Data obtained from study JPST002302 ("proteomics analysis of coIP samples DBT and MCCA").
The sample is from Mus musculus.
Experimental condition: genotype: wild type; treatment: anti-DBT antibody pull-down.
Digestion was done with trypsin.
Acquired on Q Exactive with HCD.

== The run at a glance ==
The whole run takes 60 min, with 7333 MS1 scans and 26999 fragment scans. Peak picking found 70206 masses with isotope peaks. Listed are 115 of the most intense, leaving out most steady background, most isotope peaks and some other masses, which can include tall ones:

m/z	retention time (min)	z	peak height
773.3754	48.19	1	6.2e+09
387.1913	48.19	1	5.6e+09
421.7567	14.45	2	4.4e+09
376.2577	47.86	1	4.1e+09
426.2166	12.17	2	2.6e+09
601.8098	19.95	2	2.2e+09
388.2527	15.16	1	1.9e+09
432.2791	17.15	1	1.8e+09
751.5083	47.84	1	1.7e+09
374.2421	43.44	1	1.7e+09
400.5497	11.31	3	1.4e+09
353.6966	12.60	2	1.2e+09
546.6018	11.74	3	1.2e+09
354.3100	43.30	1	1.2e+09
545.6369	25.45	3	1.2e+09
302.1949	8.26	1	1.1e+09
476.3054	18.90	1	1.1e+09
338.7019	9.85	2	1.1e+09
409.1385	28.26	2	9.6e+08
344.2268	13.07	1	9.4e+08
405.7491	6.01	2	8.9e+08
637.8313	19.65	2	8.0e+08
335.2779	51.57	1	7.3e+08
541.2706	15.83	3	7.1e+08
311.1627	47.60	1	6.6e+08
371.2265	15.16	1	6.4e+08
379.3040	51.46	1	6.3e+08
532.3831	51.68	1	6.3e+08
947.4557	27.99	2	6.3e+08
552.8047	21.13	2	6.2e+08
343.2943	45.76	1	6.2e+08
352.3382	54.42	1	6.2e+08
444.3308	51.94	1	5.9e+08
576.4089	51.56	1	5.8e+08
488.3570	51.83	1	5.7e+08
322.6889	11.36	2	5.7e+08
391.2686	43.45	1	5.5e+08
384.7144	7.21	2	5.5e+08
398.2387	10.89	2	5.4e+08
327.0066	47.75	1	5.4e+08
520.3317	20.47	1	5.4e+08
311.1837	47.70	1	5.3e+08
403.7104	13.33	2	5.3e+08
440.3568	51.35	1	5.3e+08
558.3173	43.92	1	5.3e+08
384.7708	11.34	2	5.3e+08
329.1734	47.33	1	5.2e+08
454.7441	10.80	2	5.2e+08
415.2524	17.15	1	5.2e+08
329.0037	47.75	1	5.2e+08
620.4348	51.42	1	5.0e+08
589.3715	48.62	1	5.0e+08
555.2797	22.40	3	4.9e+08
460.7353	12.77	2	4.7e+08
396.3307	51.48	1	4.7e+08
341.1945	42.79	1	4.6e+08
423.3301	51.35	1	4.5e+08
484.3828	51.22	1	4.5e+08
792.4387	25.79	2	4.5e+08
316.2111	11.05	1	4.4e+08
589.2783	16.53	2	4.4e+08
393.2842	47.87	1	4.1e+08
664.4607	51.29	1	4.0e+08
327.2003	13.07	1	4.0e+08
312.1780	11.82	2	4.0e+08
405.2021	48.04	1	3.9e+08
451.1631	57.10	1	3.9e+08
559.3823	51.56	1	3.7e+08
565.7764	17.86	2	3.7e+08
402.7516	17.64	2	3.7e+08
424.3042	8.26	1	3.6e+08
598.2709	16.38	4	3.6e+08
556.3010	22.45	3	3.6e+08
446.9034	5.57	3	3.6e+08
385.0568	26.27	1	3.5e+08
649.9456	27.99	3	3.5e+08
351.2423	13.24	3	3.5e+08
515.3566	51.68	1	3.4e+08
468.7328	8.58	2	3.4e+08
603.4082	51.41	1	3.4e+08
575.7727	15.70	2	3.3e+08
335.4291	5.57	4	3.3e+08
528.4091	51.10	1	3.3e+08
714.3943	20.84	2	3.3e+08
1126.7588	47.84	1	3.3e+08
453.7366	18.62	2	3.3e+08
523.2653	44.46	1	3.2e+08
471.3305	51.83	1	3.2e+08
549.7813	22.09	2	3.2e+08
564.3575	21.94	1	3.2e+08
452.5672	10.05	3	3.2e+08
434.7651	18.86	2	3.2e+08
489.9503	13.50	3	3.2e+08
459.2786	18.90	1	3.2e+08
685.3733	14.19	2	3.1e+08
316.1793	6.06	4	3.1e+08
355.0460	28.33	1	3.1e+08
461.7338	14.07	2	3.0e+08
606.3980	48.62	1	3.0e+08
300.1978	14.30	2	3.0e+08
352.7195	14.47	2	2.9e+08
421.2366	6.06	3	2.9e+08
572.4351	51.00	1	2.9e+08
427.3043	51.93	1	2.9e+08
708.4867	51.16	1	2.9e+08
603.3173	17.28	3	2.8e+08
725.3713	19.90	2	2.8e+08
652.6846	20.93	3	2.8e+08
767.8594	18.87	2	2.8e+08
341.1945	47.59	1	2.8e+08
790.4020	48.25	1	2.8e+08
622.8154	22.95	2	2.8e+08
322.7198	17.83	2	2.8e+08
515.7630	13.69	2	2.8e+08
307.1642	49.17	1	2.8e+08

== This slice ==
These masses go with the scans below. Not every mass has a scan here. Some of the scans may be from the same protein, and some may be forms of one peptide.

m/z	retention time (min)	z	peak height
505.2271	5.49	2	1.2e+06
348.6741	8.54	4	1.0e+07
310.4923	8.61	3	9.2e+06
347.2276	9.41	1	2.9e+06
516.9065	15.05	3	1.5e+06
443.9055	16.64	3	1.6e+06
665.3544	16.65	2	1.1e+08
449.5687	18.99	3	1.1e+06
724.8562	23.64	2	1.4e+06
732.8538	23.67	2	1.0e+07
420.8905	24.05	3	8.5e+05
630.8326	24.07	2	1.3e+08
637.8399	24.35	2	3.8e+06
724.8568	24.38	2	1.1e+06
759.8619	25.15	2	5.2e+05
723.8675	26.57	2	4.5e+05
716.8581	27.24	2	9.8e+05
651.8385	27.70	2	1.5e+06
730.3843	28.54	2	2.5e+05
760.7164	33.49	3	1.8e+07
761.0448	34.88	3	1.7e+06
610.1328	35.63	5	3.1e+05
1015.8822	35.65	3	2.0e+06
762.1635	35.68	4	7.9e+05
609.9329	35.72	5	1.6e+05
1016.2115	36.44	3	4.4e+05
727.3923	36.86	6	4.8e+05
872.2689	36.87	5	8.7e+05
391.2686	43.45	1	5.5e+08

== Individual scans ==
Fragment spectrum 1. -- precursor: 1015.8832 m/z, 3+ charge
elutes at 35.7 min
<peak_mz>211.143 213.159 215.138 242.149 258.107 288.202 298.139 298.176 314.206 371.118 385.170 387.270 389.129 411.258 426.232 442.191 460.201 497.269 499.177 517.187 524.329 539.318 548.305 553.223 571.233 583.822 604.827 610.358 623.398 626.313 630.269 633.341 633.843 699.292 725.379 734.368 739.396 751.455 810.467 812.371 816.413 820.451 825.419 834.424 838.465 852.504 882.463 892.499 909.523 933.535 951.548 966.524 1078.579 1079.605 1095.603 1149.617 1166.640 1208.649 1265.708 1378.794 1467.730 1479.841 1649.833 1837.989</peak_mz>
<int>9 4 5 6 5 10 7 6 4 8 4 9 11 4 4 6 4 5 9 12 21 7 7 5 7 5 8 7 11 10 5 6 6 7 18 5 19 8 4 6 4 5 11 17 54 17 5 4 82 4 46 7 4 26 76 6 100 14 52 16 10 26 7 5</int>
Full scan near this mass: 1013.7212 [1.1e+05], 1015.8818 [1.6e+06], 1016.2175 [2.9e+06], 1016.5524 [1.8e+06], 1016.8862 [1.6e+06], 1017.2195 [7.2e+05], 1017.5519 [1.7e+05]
What each peak is: y2 (288.202) | y3 (387.270) | y4 (524.329) | y5 (623.398) | y6 (751.455) | y7 (852.504) | y8 (909.523) | y9 (1095.603) | y9++ (548.305) | y10 (1166.640) | y10++ (583.822) | y11 (1265.708) | y12 (1378.794) | y13 (1479.841) | y17 (1837.989) | b2 (211.143) | b4 (411.258) | b5 (539.318) | b6 (610.358) | b7 (739.396) | b8 (838.465) | b9 (951.548) | b10 (1079.605) | b11 (1208.649) | b14 (1467.730) | y8-NH3 (892.499) | y9-NH3 (1078.579) | y10-NH3 (1149.617) | b8-H2O (820.451) | b9-H2O (933.535) | b16-H2O (1649.833) | a8 (810.467) | int. VI (213.159) | int. TL (215.138) | int. IQ (242.149) | int. QE (258.107) | int. PLS (298.176) | int. VTL (314.206) | int. EGSD (389.129) | int. PLSQ (426.232) | int. PLSQA (497.269) | int. PLSQAE (626.313)
Ranking: {"IPLSQAEVIQEGSDVTLVAWGTQVHVIR": 0.80, "PILSQAEVIQEGSDVTLVAWGTQVHVIR": 0.20}

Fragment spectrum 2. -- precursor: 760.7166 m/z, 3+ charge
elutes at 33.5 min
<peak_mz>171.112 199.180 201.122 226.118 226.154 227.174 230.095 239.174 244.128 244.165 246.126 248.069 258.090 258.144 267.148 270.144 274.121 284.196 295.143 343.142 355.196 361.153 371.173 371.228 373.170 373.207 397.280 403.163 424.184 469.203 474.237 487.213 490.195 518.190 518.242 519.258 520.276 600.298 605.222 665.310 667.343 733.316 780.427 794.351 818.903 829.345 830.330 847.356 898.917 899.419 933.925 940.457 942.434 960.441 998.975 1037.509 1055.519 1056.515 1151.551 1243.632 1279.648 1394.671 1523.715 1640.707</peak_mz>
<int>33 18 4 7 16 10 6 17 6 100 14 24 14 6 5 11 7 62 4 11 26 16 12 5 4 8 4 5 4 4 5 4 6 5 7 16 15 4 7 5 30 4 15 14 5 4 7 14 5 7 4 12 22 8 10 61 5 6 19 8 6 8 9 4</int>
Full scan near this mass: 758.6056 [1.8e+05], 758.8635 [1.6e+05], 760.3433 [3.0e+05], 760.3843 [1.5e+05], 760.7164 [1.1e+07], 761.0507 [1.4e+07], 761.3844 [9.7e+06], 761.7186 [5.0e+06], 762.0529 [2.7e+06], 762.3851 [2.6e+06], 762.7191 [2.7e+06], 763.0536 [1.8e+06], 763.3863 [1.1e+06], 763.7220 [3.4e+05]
What each peak is: y2 (244.165) | y3 (373.207) | y4 (520.276) | y5 (667.343) | y6 (780.427) | y7 (940.457) | y8 (1037.509) | y8++ (519.258) | y9 (1151.551) | y10 (1279.648) | y11 (1394.671) | y12 (1523.715) | y13++ (818.903) | y14++ (898.917) | y15++ (942.434) | y16++ (998.975) | y17++ (1055.519) | b2 (171.112) | b3 (284.196) | b4 (397.280) | b11 (1243.632) | y2-H2O (226.154) | y3-H2O (355.196) | y15-NH3++ (933.925) | int. LL-CO (199.180) | int. LS (201.122) | int. LL (227.174) | int. PC(cam)-CO (230.095) | int. DK (244.128) | int. C(cam)I-CO (246.126) | int. SC(cam) (248.069) | int. PC(cam) (258.090) | int. FF-CO (267.148) | int. C(cam)I (274.121) | int. FF (295.143) | int. LSC(cam)-H2O (343.142) | int. LSC(cam) (361.153) | int. PC(cam)I (371.173) | int. EDK (373.170) | int. C(cam)IE (403.163) | int. FFE (424.184) | int. LLSC(cam) (474.237) | int. EDKN (487.213) | int. SC(cam)IE (490.195) | int. C(cam)IED (518.190) | int. PC(cam)IF (518.242) | int. PC(cam)IFF (665.310) | int. PC(cam)IFFE (794.351) | y14++ isotope (899.419)
Ranking: {"GLLLSC(cam)IEDKNPC(cam)IFFEPK": 0.99}

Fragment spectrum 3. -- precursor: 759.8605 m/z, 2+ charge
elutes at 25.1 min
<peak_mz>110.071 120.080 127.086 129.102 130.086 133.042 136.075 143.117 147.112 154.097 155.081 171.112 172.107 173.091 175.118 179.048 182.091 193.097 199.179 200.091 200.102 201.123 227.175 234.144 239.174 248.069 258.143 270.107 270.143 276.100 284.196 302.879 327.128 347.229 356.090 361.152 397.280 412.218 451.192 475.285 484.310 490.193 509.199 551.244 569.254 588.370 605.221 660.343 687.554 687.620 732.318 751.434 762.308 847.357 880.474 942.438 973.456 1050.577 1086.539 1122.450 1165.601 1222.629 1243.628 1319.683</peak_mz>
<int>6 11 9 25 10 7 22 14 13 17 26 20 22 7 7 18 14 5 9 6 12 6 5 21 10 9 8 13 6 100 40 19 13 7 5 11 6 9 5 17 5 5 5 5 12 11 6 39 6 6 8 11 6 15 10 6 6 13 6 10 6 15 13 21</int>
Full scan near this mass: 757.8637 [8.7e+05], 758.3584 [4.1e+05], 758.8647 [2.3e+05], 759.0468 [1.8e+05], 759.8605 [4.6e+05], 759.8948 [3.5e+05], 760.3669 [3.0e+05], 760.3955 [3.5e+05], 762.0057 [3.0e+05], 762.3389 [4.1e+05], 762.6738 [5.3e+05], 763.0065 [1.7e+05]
Relative to scan 2, the neutral mass is about 761.42 Da lighter. The peaks in common include that scan's b2, b3, b4 and b11. Moved by the same mass: that scan's y12 to 762.308 (y6 here).
What each peak is: y1 (179.048) | y2 (276.100) | y6 (762.308) | y9 (1122.450) | b2 (171.112) | b3 (284.196) | b4 (397.280) | b5 (484.310) | b11 (1243.628) | a2 (143.117) | int. LSC(cam) (361.152) | int. SC(cam)IE (490.193) | immonium C(cam) (133.042)
Ranking: {"GLLLSC(cam)IEDKNPC(cam)": 0.90}

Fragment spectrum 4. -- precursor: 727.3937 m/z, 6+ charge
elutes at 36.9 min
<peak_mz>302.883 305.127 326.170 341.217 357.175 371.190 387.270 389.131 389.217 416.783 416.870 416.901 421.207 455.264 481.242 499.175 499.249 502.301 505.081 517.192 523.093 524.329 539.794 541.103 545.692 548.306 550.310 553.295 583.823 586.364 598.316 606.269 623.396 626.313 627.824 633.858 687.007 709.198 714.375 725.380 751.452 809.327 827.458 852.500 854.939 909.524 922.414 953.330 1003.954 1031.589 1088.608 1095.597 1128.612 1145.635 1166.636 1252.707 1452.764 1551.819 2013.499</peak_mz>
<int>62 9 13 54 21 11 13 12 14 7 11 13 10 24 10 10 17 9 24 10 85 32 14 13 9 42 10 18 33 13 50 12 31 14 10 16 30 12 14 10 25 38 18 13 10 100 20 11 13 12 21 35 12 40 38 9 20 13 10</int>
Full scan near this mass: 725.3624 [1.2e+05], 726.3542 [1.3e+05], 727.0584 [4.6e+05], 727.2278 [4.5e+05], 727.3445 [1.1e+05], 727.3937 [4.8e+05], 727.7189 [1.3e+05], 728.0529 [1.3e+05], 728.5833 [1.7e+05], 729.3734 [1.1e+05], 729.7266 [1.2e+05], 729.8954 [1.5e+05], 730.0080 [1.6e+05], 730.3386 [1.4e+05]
What each peak is: y3 (387.270) | y4 (524.329) | y5 (623.396) | y6 (751.452) | y7 (852.500) | y8 (909.524) | y8++ (455.264) | y9 (1095.597) | y9++ (548.306) | y10 (1166.636) | y10++ (583.823) | b4 (371.190) | b5 (499.249) | b6 (598.316) | y9-NH3++ (539.794) | b5-H2O (481.242) | precursor+++ (1452.764) | int. PVE (326.170) | int. VIQ (341.217) | int. VEQ (357.175) | int. EGSD (389.131) | int. PYK (389.217) | int. PYKI (502.301) | int. PLSQAE (626.313) | int. PVEPYK (714.375)
Ranking: {"AAVEQVPVEPYKIPLSQAEVIQEGSDVTLVAWGTQVHVIR selected as M+3": 0.85}

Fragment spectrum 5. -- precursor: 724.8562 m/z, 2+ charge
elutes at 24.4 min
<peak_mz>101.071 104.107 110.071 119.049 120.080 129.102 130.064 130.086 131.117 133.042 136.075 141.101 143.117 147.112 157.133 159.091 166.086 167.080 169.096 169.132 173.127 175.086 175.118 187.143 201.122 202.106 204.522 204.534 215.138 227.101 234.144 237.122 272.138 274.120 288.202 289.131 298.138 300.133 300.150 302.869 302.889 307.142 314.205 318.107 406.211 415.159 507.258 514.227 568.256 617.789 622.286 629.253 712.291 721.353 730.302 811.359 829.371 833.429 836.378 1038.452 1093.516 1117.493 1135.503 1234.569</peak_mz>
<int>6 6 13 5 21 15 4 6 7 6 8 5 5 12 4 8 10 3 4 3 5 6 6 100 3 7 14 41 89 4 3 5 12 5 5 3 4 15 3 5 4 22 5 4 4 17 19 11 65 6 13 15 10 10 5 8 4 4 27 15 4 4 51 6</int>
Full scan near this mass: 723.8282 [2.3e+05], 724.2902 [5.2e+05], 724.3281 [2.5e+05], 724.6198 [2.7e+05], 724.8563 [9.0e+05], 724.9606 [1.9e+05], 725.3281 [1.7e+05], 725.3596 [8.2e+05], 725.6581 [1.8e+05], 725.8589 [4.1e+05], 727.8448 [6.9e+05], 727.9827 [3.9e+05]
What each peak is: y1 (147.112) | y2 (307.142) | y3 (406.211) | y4 (507.258) | y5 (622.286) | y6 (721.353) | y7 (836.378) | y8 (1038.452) | y9 (1135.503) | y9++ (568.256) | y10 (1234.569) | y10++ (617.789) | b2 (215.138) | b3 (314.205) | y1-H2O (129.102) | y1-NH3 (130.086) | y2-H2O (289.131) | y9-H2O (1117.493) | a2 (187.143) | int. TV-CO (173.127) | int. TV (201.122) | int. PW(ox)-CO (272.138) | int. PW(ox) (300.133) | int. W(ox)D (318.107) | int. PW(ox)D (415.159) | int. VPW(ox)D (514.227) | int. PW(ox)DVD (629.253) | int. PW(ox)DVDT (730.302) | immonium C(cam) (133.042) | immonium W (159.091)
Ranking: {"TIVPW(ox)DVDTVC(cam)K": 0.75}

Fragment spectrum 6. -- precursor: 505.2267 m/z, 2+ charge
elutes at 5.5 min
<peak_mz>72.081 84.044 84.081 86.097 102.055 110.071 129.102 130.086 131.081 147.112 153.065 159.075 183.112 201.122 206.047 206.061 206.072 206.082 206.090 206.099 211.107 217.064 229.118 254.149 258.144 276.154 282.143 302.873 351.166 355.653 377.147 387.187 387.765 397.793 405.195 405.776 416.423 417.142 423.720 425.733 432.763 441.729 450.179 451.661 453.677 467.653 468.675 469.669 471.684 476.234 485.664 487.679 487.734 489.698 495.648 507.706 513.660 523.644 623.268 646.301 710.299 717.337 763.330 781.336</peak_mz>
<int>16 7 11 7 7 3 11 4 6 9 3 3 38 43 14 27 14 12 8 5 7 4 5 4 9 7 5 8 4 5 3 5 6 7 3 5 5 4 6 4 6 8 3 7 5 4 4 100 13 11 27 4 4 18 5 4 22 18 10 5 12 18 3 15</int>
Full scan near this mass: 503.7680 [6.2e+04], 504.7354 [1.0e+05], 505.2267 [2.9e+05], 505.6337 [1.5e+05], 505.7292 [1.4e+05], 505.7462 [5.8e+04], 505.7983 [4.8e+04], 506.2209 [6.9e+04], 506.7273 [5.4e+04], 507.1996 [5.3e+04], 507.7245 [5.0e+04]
What each peak is: y1 (147.112) | y2 (276.154) | y3 (405.195) | y4 (476.234) | y5 (623.268) | y6 (710.299) | y6++ (355.653) | y7 (781.336) | b2 (229.118) | b4 (387.187) | y1-H2O (129.102) | y1-NH3 (130.086) | y2-H2O (258.144) | y6-CH4SO (646.301) | y7-CH4SO (717.337) | y7-H2O (763.330) | b2-H2O (211.107) | b3-H2O (282.143) | a1 (102.055) | a2 (201.122) | int. ASM(ox)A (377.147) | immonium V (72.081) | immonium E-H2O (84.044) | immonium K-NH3 (84.081)
Ranking: {"EVASM(ox)AQ(deam)EK": 0.99}

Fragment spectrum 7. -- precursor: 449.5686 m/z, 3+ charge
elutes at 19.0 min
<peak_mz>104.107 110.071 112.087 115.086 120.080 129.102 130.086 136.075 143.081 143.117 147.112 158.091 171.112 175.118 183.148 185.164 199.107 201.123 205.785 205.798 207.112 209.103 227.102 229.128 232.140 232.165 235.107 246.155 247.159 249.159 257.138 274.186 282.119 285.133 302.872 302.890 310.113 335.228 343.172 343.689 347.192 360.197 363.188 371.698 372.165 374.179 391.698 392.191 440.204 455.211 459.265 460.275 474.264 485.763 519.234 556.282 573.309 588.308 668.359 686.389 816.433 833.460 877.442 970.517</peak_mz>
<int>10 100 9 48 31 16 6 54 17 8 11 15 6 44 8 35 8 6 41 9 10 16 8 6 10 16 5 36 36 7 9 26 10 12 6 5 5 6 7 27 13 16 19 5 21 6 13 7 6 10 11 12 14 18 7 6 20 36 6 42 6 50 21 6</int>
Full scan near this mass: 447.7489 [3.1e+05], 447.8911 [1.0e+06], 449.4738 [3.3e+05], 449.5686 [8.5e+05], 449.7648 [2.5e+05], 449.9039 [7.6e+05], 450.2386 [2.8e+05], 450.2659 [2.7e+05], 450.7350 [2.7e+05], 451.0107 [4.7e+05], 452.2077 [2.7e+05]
What each peak is: y1 (175.118) | y2 (232.140) | y3 (360.197) | y4 (459.265) | y5 (573.309) | y6 (686.389) | y7 (833.460) | y8 (970.517) | y8++ (485.763) | b2 (143.081) | y1-NH3 (158.091) | y3-NH3 (343.172) | y5-NH3 (556.282) | y7-NH3 (816.433) | a2 (115.086) | int. AY-CO (207.112) | int. AH (209.103) | int. AY (235.107) | int. HF-CO (257.138) | int. HF (285.133) | int. YAH (372.165) | int. YAHF (519.234) | immonium H (110.071) | immonium R-NH3 (112.087) | immonium F (120.080) | immonium Y (136.075)
Ranking: {"AAYAHFLNVQGR": 0.99}

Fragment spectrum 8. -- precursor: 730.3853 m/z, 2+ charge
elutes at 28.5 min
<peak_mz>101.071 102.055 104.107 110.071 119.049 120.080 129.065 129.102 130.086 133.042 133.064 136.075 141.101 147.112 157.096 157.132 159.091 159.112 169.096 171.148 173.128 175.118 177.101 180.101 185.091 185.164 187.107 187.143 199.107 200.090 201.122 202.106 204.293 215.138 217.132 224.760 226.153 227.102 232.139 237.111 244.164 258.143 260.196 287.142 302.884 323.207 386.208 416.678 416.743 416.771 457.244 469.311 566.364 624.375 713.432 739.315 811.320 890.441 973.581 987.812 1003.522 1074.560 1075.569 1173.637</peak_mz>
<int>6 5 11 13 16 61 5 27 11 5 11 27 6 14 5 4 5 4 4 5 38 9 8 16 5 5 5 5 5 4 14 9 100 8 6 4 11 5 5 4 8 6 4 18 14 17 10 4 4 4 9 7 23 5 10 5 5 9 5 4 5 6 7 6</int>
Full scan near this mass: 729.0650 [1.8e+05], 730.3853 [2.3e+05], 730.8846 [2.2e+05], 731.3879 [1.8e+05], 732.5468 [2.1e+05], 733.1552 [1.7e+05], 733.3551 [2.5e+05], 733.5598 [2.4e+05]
What each peak is: y1 (147.112) | y2 (260.196) | y8 (890.441) | y9 (1003.522) | y10 (1074.560) | y11 (1173.637) | b2 (287.142) | b3 (386.208) | b4 (457.244) | y1-H2O (129.102) | y1-NH3 (130.086) | immonium E (102.055) | y10 isotope (1075.569)
Ranking: {"(+26)-IM(ox)VALGEEDLSIK": 0.40}

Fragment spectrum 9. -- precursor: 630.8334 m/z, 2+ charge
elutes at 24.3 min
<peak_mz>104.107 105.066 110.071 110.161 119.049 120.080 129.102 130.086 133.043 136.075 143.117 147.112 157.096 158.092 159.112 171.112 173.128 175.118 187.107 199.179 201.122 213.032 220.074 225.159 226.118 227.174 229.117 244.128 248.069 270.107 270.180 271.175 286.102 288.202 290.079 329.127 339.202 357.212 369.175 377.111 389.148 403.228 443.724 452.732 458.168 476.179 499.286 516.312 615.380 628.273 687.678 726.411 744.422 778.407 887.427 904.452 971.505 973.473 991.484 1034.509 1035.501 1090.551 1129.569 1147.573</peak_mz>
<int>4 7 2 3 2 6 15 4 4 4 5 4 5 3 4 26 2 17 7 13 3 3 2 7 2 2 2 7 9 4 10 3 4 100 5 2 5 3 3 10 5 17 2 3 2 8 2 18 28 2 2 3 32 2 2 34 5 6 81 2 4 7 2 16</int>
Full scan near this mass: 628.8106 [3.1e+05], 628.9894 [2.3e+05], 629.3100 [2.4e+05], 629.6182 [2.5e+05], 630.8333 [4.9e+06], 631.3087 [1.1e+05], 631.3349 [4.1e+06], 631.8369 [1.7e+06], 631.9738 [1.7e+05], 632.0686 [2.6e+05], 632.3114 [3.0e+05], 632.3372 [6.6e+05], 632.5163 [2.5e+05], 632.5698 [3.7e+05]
What each peak is: y1 (175.118) | y2 (288.202) | y3 (403.228) | y4 (516.312) | y5 (615.380) | y6 (744.422) | y7 (904.452) | y7++ (452.732) | y8 (991.484) | y9 (1090.551) | y10 (1147.573) | b2 (171.112) | b3 (270.180) | b4 (357.212) | y1-NH3 (158.092) | y2-NH3 (271.175) | y4-NH3 (499.286) | y6-H2O (726.411) | y7-NH3 (887.427) | y7-H2O++ (443.724) | y10-H2O (1129.569) | b4-H2O (339.202) | b6-H2O (628.273) | a2 (143.117) | int. GV-CO (129.102) | int. GV (157.096) | int. VS-CO (159.112) | int. VS (187.107) | int. EV-CO (201.122) | int. SC(cam)-CO (220.074) | int. GVS-H2O (226.118) | int. EV (229.117) | int. GVS (244.128) | int. SC(cam) (248.069) | int. C(cam)E (290.079) | int. SC(cam)E (377.111) | int. C(cam)EV (389.148) | int. VSC(cam)E (476.179) | immonium C(cam) (133.043)
Ranking: {"LGVSC(cam)EVIDLR": 0.99}

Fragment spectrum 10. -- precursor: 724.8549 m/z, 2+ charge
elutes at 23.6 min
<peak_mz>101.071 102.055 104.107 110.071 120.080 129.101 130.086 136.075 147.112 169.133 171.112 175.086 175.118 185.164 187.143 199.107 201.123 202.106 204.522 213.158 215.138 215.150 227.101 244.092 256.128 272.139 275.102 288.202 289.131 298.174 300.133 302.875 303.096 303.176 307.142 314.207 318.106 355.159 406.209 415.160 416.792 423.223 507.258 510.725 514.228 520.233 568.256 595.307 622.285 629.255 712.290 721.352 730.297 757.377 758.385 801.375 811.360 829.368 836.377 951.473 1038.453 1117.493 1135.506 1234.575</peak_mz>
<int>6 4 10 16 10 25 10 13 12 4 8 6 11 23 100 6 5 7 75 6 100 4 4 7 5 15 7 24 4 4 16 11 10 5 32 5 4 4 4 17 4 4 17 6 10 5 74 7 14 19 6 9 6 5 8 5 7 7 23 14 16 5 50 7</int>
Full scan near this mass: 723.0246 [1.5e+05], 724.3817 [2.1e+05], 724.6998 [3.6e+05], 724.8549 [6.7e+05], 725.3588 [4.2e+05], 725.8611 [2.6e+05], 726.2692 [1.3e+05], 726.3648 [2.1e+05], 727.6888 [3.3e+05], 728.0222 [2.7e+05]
What each peak is: y1 (147.112) | y2 (307.142) | y3 (406.209) | y4 (507.258) | y5 (622.285) | y6 (721.352) | y7 (836.377) | y8 (1038.453) | y9 (1135.506) | y9++ (568.256) | y10 (1234.575) | b2 (215.138) | b3 (314.207) | y1-H2O (129.101) | y1-NH3 (130.086) | y2-H2O (289.131) | y8-H2O++ (510.725) | y9-H2O (1117.493) | a2 (187.143) | int. IV-CO (185.164) | int. TV (201.123) | int. IV (213.158) | int. PW(ox)-CO (272.139) | int. PW(ox) (300.133) | int. W(ox)D (318.106) | int. PW(ox)D (415.160) | int. VPW(ox)D (514.228) | int. PW(ox)DVD (629.255) | int. PW(ox)DVDT (730.297)
Ranking: {"TIVPW(ox)DVDTVC(cam)K": 0.75}

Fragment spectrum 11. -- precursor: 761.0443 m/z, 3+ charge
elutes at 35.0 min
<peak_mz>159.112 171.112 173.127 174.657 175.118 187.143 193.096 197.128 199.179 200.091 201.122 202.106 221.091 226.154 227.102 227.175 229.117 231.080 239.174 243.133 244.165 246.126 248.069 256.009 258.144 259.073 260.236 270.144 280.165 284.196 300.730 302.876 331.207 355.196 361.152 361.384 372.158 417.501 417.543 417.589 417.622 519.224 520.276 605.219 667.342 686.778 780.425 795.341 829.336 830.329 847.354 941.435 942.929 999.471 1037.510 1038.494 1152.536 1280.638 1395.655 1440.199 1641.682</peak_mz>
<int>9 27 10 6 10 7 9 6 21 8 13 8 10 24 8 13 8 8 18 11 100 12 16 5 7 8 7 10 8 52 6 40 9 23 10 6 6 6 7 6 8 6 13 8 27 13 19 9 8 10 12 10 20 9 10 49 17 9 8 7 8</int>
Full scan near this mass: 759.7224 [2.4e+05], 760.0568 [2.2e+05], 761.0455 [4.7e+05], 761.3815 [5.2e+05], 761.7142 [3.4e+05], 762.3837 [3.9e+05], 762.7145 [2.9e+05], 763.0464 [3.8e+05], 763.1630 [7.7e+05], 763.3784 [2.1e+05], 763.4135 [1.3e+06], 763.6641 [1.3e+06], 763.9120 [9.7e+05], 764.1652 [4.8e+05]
Relative to scan 2, this peptide measures about 0.98 Da heavier. Shared peaks include that scan's b2, b3, y2, y4, y5, y6 and y8. Shifted by that mass, divided by the ion's charge: scan 2's y9 to 1152.536, y10 to 1280.638, y11 to 1395.655, y15++ to 942.929, y16++ to 999.471.
What each peak is: y2 (244.165) | y4 (520.276) | y5 (667.342) | y6 (780.425) | y8 (1037.510) | y9 (1152.536) | y10 (1280.638) | y11 (1395.655) | y15++ (942.929) | y16++ (999.471) | b2 (171.112) | b3 (284.196) | y2-H2O (226.154) | y3-H2O (355.196) | int. LSC(cam) (361.152)
Ranking: {"GLLLSC(cam)IEDKN(deam)PC(cam)IFFEPK": 0.80}

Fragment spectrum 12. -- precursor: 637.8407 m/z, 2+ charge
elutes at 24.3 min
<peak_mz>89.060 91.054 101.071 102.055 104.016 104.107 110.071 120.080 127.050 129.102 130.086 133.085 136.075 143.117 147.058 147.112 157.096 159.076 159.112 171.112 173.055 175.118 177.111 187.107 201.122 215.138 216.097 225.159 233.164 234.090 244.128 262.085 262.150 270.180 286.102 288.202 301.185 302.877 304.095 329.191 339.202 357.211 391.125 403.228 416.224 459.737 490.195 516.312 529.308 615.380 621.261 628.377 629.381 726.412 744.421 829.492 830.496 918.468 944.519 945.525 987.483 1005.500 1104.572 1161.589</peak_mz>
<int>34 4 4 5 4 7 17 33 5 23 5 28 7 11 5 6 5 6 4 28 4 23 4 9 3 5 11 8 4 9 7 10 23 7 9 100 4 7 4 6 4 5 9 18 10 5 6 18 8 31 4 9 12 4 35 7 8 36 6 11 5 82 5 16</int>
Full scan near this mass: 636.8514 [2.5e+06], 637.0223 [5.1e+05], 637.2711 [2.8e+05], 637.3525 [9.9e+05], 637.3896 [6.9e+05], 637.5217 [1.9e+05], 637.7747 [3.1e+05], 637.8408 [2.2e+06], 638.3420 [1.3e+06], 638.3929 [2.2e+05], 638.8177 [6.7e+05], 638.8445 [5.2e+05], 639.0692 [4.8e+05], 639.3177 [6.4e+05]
Against scan 9, the neutral mass is about 14.01 Da heavier. The peaks in common include scan 9's b3, b4, y1, y2, y3, y4, y5 and y6. Shifted by that mass, divided by the ion's charge: scan 9's y7 to 918.468, y7++ to 459.737, y8 to 1005.500, y9 to 1104.572, y10 to 1161.589.
What each peak is: y1 (175.118) | y2 (288.202) | y3 (403.228) | y4 (516.312) | y5 (615.380) | y6 (744.421) | y7 (918.468) | y7++ (459.737) | y8 (1005.500) | y9 (1104.572) | y10 (1161.589) | b2 (171.112) | b3 (270.180) | b4 (357.211) | b9 (987.483) | y6-H2O (726.412) | b4-H2O (339.202) | a2 (143.117) | int. GV-CO (129.102) | int. GV (157.096) | int. VS-CO (159.112) | int. VS (187.107) | int. SC(pam)-CO (234.090) | int. GVS (244.128) | int. SC(pam) (262.085) | int. C(pam)E (304.095) | int. SC(pam)E (391.125) | int. VSC(pam)E (490.195) | immonium E (102.055)
Ranking: {"LGVSC(pam)EVIDLR": 0.90}

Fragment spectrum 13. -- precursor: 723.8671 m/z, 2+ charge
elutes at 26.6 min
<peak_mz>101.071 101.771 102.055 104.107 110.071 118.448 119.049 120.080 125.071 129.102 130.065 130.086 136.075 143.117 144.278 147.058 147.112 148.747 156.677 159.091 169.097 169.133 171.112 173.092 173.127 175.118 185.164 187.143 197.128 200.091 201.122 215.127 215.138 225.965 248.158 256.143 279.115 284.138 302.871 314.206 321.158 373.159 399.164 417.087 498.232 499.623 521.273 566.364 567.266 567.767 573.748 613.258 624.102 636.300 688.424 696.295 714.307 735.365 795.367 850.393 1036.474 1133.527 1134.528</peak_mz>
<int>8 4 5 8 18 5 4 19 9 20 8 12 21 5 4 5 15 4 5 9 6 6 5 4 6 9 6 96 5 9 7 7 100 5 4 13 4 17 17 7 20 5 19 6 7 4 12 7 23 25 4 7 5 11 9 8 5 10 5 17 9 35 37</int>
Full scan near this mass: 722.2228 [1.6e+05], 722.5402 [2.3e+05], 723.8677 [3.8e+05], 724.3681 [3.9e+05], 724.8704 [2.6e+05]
What each peak is: y1 (147.112) | y2 (321.158) | y4 (521.273) | y5 (636.300) | y6 (735.365) | y7 (850.393) | y8 (1036.474) | y9 (1133.527) | y9++ (567.266) | b2 (215.138) | b3 (314.206) | y1-H2O (129.102) | y1-NH3 (130.086) | b2-H2O (197.128) | a2 (187.143) | int. TV-CO (173.127) | int. TV (201.122) | int. PW-CO (256.143) | int. PW (284.138) | int. PWD (399.164) | int. VPWD (498.232) | int. PWDVD (613.258) | int. PWDVDT (714.307) | immonium W (159.091) | y9++ isotope (567.767) | y9 isotope (1134.528)
Ranking: {"TIVPWDVDTVC(pam)K": 0.90}

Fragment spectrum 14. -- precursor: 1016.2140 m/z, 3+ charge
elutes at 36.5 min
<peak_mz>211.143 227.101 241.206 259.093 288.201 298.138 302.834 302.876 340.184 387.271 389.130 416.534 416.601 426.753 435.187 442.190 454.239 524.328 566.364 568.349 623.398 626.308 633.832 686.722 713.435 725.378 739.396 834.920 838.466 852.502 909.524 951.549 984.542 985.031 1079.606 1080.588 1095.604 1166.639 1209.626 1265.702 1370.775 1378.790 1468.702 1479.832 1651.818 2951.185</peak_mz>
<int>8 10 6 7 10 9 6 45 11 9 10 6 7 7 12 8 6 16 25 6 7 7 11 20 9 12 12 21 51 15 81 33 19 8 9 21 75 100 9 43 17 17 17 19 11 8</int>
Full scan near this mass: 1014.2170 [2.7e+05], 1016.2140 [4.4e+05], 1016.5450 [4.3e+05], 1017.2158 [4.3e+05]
What each peak is: y2 (288.201) | y3 (387.271) | y4 (524.328) | y5 (623.398) | y7 (852.502) | y7++ (426.753) | y8 (909.524) | y9 (1095.604) | y10 (1166.639) | y11 (1265.702) | y12 (1378.790) | y13 (1479.832) | b2 (211.143) | b7 (739.396) | b8 (838.466) | b9 (951.549) | b10 (1079.606) | y22-H2O++ (1209.626) | int. EGSD (389.130) | int. PLSQAE (626.308)
Ranking: {"IPLSQAEVIQEGSDVTLVAWGTQVHVIR selected as M+1": 0.75, "IPLSQAEVIQ(deam)EGSDVTLVAWGTQVHVIR": 0.15}

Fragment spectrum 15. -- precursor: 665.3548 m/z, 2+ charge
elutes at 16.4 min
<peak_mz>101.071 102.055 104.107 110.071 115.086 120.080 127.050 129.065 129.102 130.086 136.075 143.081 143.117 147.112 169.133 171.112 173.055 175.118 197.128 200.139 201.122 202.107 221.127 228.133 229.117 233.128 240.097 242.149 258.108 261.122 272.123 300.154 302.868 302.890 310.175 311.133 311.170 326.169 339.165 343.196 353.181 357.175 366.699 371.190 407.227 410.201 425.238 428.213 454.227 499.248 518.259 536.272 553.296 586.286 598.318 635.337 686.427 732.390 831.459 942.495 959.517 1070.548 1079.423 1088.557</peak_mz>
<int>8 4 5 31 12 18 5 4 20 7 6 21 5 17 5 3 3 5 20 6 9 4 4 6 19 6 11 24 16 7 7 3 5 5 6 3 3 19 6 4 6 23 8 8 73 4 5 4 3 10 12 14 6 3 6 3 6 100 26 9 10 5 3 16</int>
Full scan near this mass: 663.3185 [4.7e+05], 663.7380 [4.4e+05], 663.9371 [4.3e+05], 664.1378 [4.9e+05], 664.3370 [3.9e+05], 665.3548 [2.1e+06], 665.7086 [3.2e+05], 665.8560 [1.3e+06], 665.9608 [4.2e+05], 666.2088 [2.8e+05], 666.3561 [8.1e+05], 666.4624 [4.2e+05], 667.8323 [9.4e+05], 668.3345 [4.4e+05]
What each peak is: y1 (147.112) | y2 (310.175) | y3 (407.227) | y4 (536.272) | y5 (635.337) | y6 (732.390) | y6++ (366.699) | y7 (831.459) | y8 (959.517) | y9 (1088.557) | b2 (143.081) | b3 (242.149) | b4 (371.190) | b5 (499.248) | b6 (598.318) | y1-H2O (129.102) | y1-NH3 (130.086) | y4-H2O (518.259) | y8-NH3 (942.495) | y9-H2O (1070.548) | b4-H2O (353.181) | a2 (115.086) | a4 (343.196) | int. AV-CO (143.117) | int. VP-CO (169.133) | int. AV (171.112) | int. VP (197.128) | int. QV-CO (200.139) | int. VE-CO (201.122) | int. QV (228.133) | int. VE (229.117) | int. PY-CO (233.128) | int. EQ-H2O (240.097) | int. EQ (258.108) | int. PY (261.122) | int. AVE (300.154) | int. PVE (326.169) | int. VEQ-H2O (339.165) | int. VEQ (357.175) | int. VPVE (425.238) | int. AVEQ (428.213) | int. EQVP (454.227) | int. PVEPY (586.286) | immonium Q (101.071) | immonium E (102.055) | immonium Y (136.075)
Ranking: {"AAVEQVPVEPYK": 0.99}

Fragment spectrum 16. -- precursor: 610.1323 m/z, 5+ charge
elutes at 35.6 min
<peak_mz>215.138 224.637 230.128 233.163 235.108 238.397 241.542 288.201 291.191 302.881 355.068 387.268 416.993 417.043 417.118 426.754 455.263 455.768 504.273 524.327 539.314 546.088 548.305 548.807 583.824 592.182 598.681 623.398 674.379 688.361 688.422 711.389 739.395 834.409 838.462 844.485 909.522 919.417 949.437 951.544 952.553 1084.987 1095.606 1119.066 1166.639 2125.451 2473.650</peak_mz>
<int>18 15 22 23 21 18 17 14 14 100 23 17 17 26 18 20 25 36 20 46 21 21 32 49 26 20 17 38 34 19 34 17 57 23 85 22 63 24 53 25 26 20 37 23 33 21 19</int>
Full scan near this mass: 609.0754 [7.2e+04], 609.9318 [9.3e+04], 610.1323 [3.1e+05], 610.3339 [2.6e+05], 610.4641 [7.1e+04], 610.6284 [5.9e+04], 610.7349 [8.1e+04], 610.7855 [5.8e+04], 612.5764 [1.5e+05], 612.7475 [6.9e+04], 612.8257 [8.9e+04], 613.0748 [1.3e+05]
What each peak is: y2 (288.201) | y3 (387.268) | y4 (524.327) | y5 (623.398) | y7++ (426.754) | y8 (909.522) | y8++ (455.263) | y9 (1095.606) | y9++ (548.305) | y10 (1166.639) | y10++ (583.824) | b5 (539.314) | b7 (739.395) | b8 (838.462) | b9 (951.544) | y8++ isotope (455.768) | y9++ isotope (548.807) | b9 isotope (952.553)
Ranking: {"IPLSQAEVIQEGSDVTLVAWGTQVHVIR selected as M+1": 0.90}

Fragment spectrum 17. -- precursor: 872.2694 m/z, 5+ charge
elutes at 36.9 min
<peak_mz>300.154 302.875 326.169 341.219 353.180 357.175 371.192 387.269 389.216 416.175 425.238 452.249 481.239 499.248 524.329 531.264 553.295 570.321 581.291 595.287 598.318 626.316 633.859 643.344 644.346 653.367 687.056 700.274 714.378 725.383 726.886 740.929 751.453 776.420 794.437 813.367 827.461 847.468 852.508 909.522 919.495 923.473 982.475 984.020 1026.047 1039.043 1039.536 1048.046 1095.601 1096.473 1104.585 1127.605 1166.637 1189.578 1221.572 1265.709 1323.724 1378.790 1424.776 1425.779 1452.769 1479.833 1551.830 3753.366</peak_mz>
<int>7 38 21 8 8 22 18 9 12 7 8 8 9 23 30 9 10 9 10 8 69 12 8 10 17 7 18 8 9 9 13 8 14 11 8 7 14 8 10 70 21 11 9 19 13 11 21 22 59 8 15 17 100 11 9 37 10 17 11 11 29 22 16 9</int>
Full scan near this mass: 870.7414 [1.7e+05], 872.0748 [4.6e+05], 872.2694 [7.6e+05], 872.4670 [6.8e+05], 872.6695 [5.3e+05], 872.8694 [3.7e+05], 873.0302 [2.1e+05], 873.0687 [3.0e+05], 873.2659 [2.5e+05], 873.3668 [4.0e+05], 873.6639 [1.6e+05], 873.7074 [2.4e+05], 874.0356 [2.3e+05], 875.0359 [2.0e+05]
What each peak is: y3 (387.269) | y4 (524.329) | y6 (751.453) | y7 (852.508) | y8 (909.522) | y9 (1095.601) | y10 (1166.637) | y11 (1265.709) | y12 (1378.790) | y13 (1479.833) | y15++ (847.468) | y17++ (919.495) | y18++ (984.020) | y19++ (1048.046) | y20++ (1104.585) | b4 (371.192) | b5 (499.248) | b6 (598.318) | b8 (794.437) | b9 (923.473) | b13 (1424.776) | y19-H2O++ (1039.043) | y19-NH3++ (1039.536) | b4-H2O (353.180) | b5-H2O (481.239) | b6-NH3 (581.291) | b8-H2O (776.420) | a6 (570.321) | precursor+++ (1452.769) | int. AVE (300.154) | int. PVE (326.169) | int. VIQ (341.219) | int. VEQ (357.175) | int. PYK (389.216) | int. SQAE (416.175) | int. VPVE (425.238) | int. PVEPYK (714.378) | b13 isotope (1425.779)
Ranking: {"AAVEQVPVEPYKIPLSQAEVIQEGSDVTLVAWGTQVHVIR selected as M+1": 0.95}

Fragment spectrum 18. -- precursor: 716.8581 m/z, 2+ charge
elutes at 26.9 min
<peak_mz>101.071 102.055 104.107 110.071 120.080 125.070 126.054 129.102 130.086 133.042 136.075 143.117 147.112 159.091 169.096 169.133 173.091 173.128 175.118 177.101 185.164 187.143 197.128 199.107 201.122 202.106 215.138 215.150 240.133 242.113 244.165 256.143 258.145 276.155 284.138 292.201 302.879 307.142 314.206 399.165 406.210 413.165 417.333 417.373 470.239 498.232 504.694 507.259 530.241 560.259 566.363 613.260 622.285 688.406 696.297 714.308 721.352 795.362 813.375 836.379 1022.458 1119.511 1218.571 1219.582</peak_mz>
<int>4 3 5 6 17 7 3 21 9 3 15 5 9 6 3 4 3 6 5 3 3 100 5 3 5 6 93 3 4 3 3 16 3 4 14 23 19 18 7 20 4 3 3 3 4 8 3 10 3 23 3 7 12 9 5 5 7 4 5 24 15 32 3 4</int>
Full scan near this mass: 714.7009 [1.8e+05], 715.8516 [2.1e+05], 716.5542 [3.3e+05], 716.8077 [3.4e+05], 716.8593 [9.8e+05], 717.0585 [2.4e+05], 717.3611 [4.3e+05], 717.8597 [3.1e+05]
Against scan 13, the neutral mass is about 14.02 Da lighter. The peaks in common include that scan's b2, b3 and y1. Shifted by that mass: that scan's y2 to 307.142, y4 to 507.259, y5 to 622.285, y6 to 721.352, y7 to 836.379.
What each peak is: y1 (147.112) | y2 (307.142) | y3 (406.210) | y4 (507.259) | y5 (622.285) | y6 (721.352) | y7 (836.379) | y8 (1022.458) | y9 (1119.511) | y9++ (560.259) | y10 (1218.571) | b2 (215.138) | b3 (314.206) | y1-H2O (129.102) | y1-NH3 (130.086) | b2-H2O (197.128) | a2 (187.143) | int. TV-CO (173.128) | int. TV (201.122) | int. PW-CO (256.143) | int. PW (284.138) | int. PWD (399.165) | int. VPWD (498.232) | int. PWDVD (613.260) | int. PWDVDT (714.308) | immonium C(cam) (133.042) | immonium W (159.091) | y10 isotope (1219.582)
Ranking: {"TIVPWDVDTVC(cam)K": 0.99}

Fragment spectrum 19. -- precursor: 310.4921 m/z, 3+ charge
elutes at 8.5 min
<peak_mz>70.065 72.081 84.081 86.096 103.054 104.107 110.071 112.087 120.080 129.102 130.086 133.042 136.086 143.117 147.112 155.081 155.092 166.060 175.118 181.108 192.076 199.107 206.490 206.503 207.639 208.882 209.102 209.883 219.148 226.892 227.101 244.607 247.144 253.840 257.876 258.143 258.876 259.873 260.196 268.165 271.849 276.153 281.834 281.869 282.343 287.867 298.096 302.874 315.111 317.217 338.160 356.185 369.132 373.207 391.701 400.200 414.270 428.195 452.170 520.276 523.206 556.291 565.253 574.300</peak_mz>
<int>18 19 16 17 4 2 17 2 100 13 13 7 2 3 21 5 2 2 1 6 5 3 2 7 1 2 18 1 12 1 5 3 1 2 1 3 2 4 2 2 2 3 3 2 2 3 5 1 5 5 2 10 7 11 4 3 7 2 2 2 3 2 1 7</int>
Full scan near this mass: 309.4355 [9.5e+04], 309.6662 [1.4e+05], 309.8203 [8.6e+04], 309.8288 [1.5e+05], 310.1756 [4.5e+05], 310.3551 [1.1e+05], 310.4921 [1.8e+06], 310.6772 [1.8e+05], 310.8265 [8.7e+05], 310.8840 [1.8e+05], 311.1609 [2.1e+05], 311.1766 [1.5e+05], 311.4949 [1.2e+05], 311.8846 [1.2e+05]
What each peak is: y1 (147.112) | y2 (260.196) | y3 (317.217) | y4 (414.270) | y4++ (207.639) | y5 (574.300) | y6++ (356.185) | y7++ (391.701) | y1-H2O (129.102) | y1-NH3 (130.086) | b3-H2O (338.160) | int. PG (155.081) | int. AH-CO (181.108) | int. AH (209.102) | int. PGI (268.165) | int. HC(cam) (298.096) | int. C(cam)PG (315.111) | int. AHC(cam) (369.132) | int. C(cam)PGI (428.195) | int. HC(cam)PG (452.170) | immonium P (70.065) | immonium K-NH3 (84.081) | immonium L/I (86.096) | immonium H (110.071) | immonium F (120.080) | immonium C(cam) (133.042)
Ranking: {"FAHC(cam)PGIK": 0.99}

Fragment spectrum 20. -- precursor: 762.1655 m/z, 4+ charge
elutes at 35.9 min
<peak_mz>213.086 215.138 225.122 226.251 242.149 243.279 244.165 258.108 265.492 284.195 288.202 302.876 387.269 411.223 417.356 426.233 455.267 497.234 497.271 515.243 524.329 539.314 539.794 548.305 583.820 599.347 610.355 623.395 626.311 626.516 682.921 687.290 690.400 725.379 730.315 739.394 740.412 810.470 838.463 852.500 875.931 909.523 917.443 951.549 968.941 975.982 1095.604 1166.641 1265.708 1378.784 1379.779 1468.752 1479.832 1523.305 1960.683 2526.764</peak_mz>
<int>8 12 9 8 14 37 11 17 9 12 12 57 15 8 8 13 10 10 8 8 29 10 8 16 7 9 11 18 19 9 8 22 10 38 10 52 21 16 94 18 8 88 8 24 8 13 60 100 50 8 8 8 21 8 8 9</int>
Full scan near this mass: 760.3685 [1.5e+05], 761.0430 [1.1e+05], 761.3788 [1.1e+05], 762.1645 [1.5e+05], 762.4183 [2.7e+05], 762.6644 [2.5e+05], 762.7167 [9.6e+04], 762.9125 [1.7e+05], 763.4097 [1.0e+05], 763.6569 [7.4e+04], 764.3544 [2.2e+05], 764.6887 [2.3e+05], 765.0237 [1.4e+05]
What each peak is: y2 (288.202) | y3 (387.269) | y4 (524.329) | y5 (623.395) | y7 (852.500) | y8 (909.523) | y8++ (455.267) | y9 (1095.604) | y9++ (548.305) | y10 (1166.641) | y10++ (583.820) | y11 (1265.708) | y12 (1378.784) | y13 (1479.832) | y13++ (740.412) | b5 (539.314) | b6 (610.355) | b7 (739.394) | b8 (838.463) | b9 (951.549) | y9-NH3++ (539.794) | a8 (810.470) | precursor++ (1523.305) | int. TL (215.138) | int. IQ (242.149) | int. QE (258.108) | int. LVA (284.195) | int. PLSQ (426.233) | int. PLSQA (497.271) | int. PLSQAE (626.311) | y12 isotope (1379.779)
Ranking: {"IPLSQAEVIQEGSDVTLVAWGTQVHVIR": 0.99}

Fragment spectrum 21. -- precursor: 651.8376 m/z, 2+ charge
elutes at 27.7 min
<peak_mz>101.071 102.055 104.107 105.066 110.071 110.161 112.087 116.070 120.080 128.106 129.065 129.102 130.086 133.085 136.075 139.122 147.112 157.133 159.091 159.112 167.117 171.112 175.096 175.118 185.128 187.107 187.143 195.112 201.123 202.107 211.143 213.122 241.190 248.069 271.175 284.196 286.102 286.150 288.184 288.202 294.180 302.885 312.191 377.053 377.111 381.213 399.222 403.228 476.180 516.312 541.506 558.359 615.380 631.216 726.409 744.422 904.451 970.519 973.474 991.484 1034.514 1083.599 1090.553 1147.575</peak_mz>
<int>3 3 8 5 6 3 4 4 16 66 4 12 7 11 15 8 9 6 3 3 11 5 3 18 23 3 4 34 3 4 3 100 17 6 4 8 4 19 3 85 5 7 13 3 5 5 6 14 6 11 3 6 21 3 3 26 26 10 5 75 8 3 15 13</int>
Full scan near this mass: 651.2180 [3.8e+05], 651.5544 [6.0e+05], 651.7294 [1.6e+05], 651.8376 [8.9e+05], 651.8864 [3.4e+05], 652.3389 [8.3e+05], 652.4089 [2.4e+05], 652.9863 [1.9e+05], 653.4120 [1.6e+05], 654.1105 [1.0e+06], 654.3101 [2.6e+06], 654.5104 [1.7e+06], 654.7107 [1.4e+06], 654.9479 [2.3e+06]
Compared with scan 9, this peptide measures about 42.01 Da heavier. The peaks in common include scan 9's y3, y4, y5, y6, y7, y8, y9 and y10. Shifted by that mass: scan 9's b2 to 213.122, b3 to 312.191, b4 to 399.222.
What each peak is: y1 (175.118) | y2 (288.202) | y3 (403.228) | y4 (516.312) | y5 (615.380) | y6 (744.422) | y7 (904.451) | y8 (991.484) | y9 (1090.553) | y10 (1147.575) | b2 (213.122) | b3 (312.191) | b4 (399.222) | y2-NH3 (271.175) | y6-H2O (726.409) | y8-H2O (973.474) | b2-H2O (195.112) | b3-H2O (294.180) | b4-H2O (381.213) | a1 (128.106) | a2 (185.128) | a3 (284.196) | int. VS-CO (159.112) | int. VS (187.107) | int. SC(cam) (248.069) | int. SC(cam)E (377.111) | int. VSC(cam)E (476.180) | immonium E (102.055) | immonium R-NH3 (112.087)
Ranking: {"(ac)-LGVSC(cam)EVIDLR": 0.85}

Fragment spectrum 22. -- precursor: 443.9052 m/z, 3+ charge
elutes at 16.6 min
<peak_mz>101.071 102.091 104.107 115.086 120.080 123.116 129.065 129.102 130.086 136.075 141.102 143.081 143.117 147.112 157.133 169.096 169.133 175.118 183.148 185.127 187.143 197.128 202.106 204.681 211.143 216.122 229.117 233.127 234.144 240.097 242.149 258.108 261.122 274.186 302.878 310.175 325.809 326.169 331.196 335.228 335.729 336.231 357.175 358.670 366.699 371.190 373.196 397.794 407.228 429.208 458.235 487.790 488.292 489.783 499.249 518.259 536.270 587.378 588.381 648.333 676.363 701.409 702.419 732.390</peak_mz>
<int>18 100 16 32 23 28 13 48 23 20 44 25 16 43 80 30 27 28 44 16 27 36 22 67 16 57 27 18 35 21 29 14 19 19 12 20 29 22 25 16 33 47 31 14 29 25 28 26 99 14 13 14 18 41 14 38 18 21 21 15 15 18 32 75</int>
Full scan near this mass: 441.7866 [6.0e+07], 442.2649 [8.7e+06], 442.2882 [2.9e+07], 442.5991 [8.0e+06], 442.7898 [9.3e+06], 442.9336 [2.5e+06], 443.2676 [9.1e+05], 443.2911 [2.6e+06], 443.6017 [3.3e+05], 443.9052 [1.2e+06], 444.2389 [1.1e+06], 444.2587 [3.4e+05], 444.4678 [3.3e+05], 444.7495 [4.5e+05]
The same neutral mass as scan 15, at another charge and at about the same time. Recurring here: that scan's b4, b5, y1, y2, y3, y4, y6 and y6++.
What each peak is: y1 (147.112) | y2 (310.175) | y3 (407.228) | y4 (536.270) | y6 (732.390) | y6++ (366.699) | b2 (143.081) | b3 (242.149) | b4 (371.190) | b5 (499.249) | y1-H2O (129.102) | y1-NH3 (130.086) | y4-H2O (518.259) | a2 (115.086) | int. PVE (326.169) | int. VEQ (357.175) | immonium Q (101.071) | immonium Y (136.075)
Ranking: {"AAVEQVPVEPYK": 0.99}

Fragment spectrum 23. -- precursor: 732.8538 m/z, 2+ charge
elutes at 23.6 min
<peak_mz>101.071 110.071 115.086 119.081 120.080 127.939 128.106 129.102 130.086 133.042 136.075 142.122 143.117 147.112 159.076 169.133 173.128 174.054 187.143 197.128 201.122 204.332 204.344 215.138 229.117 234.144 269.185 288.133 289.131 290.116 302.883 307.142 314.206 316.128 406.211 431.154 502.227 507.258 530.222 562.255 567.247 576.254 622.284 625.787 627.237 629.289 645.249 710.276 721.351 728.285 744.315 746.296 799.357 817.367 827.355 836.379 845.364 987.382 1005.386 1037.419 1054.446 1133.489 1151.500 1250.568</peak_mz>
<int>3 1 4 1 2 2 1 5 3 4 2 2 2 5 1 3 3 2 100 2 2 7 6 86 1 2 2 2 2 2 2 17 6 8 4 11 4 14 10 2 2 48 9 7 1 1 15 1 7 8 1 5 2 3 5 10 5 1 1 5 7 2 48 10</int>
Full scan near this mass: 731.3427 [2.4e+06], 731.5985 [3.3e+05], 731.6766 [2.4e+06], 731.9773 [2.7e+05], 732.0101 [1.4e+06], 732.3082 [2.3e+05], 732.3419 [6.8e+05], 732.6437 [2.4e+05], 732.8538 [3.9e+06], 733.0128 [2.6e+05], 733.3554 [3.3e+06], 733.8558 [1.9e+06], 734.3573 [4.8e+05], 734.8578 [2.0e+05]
Against scan 18, the neutral mass is about 31.99 Da heavier. Recurring here: that scan's b3, y1, y2, y3, y4, y5, y6 and y7. Moved by the same mass, divided by the ion's charge: that scan's y8 to 1054.446, y9 to 1151.500, y9++ to 576.254, y10 to 1250.568.
What each peak is: y1 (147.112) | y2 (307.142) | y3 (406.211) | y4 (507.258) | y5 (622.284) | y6 (721.351) | y7 (836.379) | y8 (1054.446) | y9 (1151.500) | y9++ (576.254) | y10 (1250.568) | y10++ (625.787) | b2 (215.138) | b3 (314.206) | y1-H2O (129.102) | y1-NH3 (130.086) | y2-H2O (289.131) | y2-NH3 (290.116) | y8-NH3 (1037.419) | y9-H2O (1133.489) | y9-H2O++ (567.247) | b2-H2O (197.128) | a2 (187.143) | int. TV-CO (173.128) | int. TV (201.122) | int. PW(diox)-CO (288.133) | int. PW(diox) (316.128) | int. PW(diox)D (431.154) | int. VPW(diox)D (530.222) | int. PW(diox)DVD (645.249) | int. PW(diox)DVDT (746.296) | immonium C(cam) (133.042)
Ranking: {"TIVPW(diox)DVDTVC(cam)K": 0.90}

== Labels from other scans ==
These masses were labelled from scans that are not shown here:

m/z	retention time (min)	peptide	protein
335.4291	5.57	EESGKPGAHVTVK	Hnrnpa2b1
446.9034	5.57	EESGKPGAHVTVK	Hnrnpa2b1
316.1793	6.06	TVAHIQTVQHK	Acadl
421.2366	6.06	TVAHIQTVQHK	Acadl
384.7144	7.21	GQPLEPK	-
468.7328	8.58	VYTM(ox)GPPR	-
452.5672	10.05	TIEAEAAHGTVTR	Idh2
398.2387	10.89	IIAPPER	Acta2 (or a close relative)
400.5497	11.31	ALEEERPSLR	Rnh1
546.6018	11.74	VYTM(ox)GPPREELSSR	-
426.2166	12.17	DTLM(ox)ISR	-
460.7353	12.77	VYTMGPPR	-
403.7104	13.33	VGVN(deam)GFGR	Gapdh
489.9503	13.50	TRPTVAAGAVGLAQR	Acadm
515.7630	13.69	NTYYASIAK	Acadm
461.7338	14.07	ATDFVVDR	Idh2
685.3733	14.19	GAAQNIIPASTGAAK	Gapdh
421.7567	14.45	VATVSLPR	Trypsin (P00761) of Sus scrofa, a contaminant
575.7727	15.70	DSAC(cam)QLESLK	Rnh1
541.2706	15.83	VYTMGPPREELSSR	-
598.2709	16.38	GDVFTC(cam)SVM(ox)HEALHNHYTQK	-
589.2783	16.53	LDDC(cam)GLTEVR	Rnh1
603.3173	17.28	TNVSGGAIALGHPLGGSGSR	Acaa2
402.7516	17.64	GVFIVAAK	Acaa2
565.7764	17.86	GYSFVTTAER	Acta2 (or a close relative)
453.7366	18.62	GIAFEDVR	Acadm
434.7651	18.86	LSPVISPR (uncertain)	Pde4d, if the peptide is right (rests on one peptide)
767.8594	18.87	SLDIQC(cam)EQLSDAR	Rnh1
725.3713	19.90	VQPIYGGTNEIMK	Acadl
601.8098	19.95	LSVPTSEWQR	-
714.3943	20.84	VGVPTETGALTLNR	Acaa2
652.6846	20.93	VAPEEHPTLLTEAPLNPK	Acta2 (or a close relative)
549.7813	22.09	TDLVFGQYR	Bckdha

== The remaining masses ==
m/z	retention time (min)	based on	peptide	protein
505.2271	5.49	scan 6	EVASM(ox)AQ(deam)EK	Bckdhb
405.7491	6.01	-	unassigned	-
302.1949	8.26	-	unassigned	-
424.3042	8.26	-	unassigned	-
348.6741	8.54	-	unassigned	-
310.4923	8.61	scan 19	FAHC(cam)PGIK	Bckdhb
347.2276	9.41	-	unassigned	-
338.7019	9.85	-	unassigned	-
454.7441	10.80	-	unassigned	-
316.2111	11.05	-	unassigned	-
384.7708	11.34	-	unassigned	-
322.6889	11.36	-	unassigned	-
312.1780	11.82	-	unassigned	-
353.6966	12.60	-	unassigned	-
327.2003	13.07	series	probably a PEG-type polymer or detergent, in a series with steps of C2H4O	-
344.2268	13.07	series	probably a PEG-type polymer or detergent, in a series with steps of C2H4O	-
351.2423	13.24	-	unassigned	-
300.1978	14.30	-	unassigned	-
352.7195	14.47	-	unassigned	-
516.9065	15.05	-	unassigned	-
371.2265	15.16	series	probably a PEG-type polymer or detergent, in a series with steps of C2H4O	-
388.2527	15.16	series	probably a PEG-type polymer or detergent, in a series with steps of C2H4O	-
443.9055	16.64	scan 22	AAVEQVPVEPYK	Bckdhb
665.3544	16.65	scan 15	AAVEQVPVEPYK	Bckdhb
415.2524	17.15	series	probably a PEG-type polymer or detergent, in a series with steps of C2H4O	-
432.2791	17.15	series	probably a PEG-type polymer or detergent, in a series with steps of C2H4O	-
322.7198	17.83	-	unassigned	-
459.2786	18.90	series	probably a PEG-type polymer or detergent, in a series with steps of C2H4O	-
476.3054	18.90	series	probably a PEG-type polymer or detergent, in a series with steps of C2H4O	-
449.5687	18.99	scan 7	AAYAHFLNVQGR	Iba57
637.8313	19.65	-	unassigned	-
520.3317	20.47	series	probably a PEG-type polymer or detergent, in a series with steps of C2H4O	-
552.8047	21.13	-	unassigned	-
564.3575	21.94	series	probably a PEG-type polymer or detergent, in a series with steps of C2H4O	-
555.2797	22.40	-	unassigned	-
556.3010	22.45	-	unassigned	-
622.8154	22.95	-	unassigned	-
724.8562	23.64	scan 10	TIVPW(ox)DVDTVC(cam)K (uncertain)	Bckdhb, if the peptide is right
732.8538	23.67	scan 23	TIVPW(diox)DVDTVC(cam)K	Bckdhb
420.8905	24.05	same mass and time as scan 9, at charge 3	LGVSC(cam)EVIDLR	Bckdhb
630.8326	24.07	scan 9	LGVSC(cam)EVIDLR	Bckdhb
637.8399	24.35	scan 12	LGVSC(pam)EVIDLR	Bckdhb
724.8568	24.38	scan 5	TIVPW(ox)DVDTVC(cam)K (uncertain)	Bckdhb, if the peptide is right
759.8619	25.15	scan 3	GLLLSC(cam)IEDKNPC(cam)	Bckdhb
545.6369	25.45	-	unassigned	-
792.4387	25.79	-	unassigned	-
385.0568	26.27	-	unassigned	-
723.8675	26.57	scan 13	TIVPWDVDTVC(pam)K	Bckdhb
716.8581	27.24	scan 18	TIVPWDVDTVC(cam)K	Bckdhb
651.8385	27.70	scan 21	(ac)-LGVSC(cam)EVIDLR	Bckdhb
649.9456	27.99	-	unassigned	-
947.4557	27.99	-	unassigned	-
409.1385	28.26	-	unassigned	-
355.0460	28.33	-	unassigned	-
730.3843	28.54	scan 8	(+26)-IM(ox)VALGEEDLSIK (only a guess)	Pdk2, if the peptide is right
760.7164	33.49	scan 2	GLLLSC(cam)IEDKNPC(cam)IFFEPK	Bckdhb
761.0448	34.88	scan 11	GLLLSC(cam)IEDKN(deam)PC(cam)IFFEPK (uncertain)	Bckdhb, if the peptide is right
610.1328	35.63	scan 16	IPLSQAEVIQEGSDVTLVAWGTQVHVIR selected as M+1	Bckdhb
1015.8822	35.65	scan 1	IPLSQAEVIQEGSDVTLVAWGTQVHVIR (uncertain)	Bckdhb, if the peptide is right
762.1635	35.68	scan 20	IPLSQAEVIQEGSDVTLVAWGTQVHVIR	Bckdhb
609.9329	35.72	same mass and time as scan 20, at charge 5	IPLSQAEVIQEGSDVTLVAWGTQVHVIR	Bckdhb
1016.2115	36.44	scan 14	IPLSQAEVIQEGSDVTLVAWGTQVHVIR selected as M+1 (uncertain)	Bckdhb
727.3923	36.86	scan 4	AAVEQVPVEPYKIPLSQAEVIQEGSDVTLVAWGTQVHVIR selected as M+3	Bckdhb
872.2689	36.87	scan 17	AAVEQVPVEPYKIPLSQAEVIQEGSDVTLVAWGTQVHVIR selected as M+1	Bckdhb
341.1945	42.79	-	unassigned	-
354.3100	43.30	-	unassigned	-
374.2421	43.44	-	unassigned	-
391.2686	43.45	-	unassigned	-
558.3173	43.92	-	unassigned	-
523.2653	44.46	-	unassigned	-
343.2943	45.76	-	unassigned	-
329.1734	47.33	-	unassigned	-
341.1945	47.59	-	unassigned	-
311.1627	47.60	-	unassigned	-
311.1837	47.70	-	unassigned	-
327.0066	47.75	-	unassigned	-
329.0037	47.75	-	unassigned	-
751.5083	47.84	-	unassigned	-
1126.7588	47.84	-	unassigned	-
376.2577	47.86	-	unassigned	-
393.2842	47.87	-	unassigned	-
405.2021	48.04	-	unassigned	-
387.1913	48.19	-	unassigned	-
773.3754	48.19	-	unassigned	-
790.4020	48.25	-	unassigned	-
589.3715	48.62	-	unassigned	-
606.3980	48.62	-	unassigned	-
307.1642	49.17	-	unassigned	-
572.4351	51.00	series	probably a PEG-type polymer or detergent, in a series with steps of C2H4O	-
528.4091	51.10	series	probably a PEG-type polymer or detergent, in a series with steps of C2H4O	-
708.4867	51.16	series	probably a PEG-type polymer or detergent, in a series with steps of C2H4O	-
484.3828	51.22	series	probably a PEG-type polymer or detergent, in a series with steps of C2H4O	-
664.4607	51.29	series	probably a PEG-type polymer or detergent, in a series with steps of C2H4O	-
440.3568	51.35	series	probably a PEG-type polymer or detergent, in a series with steps of C2H4O	-
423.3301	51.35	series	probably a PEG-type polymer or detergent, in a series with steps of C2H4O	-
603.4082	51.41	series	probably a PEG-type polymer or detergent, in a series with steps of C2H4O	-
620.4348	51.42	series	probably a PEG-type polymer or detergent, in a series with steps of C2H4O	-
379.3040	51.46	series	probably a PEG-type polymer or detergent, in a series with steps of C2H4O	-
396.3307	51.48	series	probably a PEG-type polymer or detergent, in a series with steps of C2H4O	-
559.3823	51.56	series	probably a PEG-type polymer or detergent, in a series with steps of C2H4O	-
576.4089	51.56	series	probably a PEG-type polymer or detergent, in a series with steps of C2H4O	-
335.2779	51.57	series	probably a PEG-type polymer or detergent, in a series with steps of C2H4O	-
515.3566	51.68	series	probably a PEG-type polymer or detergent, in a series with steps of C2H4O	-
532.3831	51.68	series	probably a PEG-type polymer or detergent, in a series with steps of C2H4O	-
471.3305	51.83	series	probably a PEG-type polymer or detergent, in a series with steps of C2H4O	-
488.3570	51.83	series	probably a PEG-type polymer or detergent, in a series with steps of C2H4O	-
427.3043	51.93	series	probably a PEG-type polymer or detergent, in a series with steps of C2H4O	-
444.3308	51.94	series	probably a PEG-type polymer or detergent, in a series with steps of C2H4O	-
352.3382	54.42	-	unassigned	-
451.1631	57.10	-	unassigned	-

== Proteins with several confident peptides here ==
- Scans 2, 3, 4, 6, 9, 12, 13, 14, 15, 16, 17, 18, 19, 20, 21, 22 and 23: 9 peptides of 2-oxoisovalerate dehydrogenase subunit beta, mitochondrial (Bckdhb, Q6P3A8). These scans cover residues 202-209, 221-239 and 244-315 of its 390 residues. Scans 1, 5, 10 and 11 may belong here too.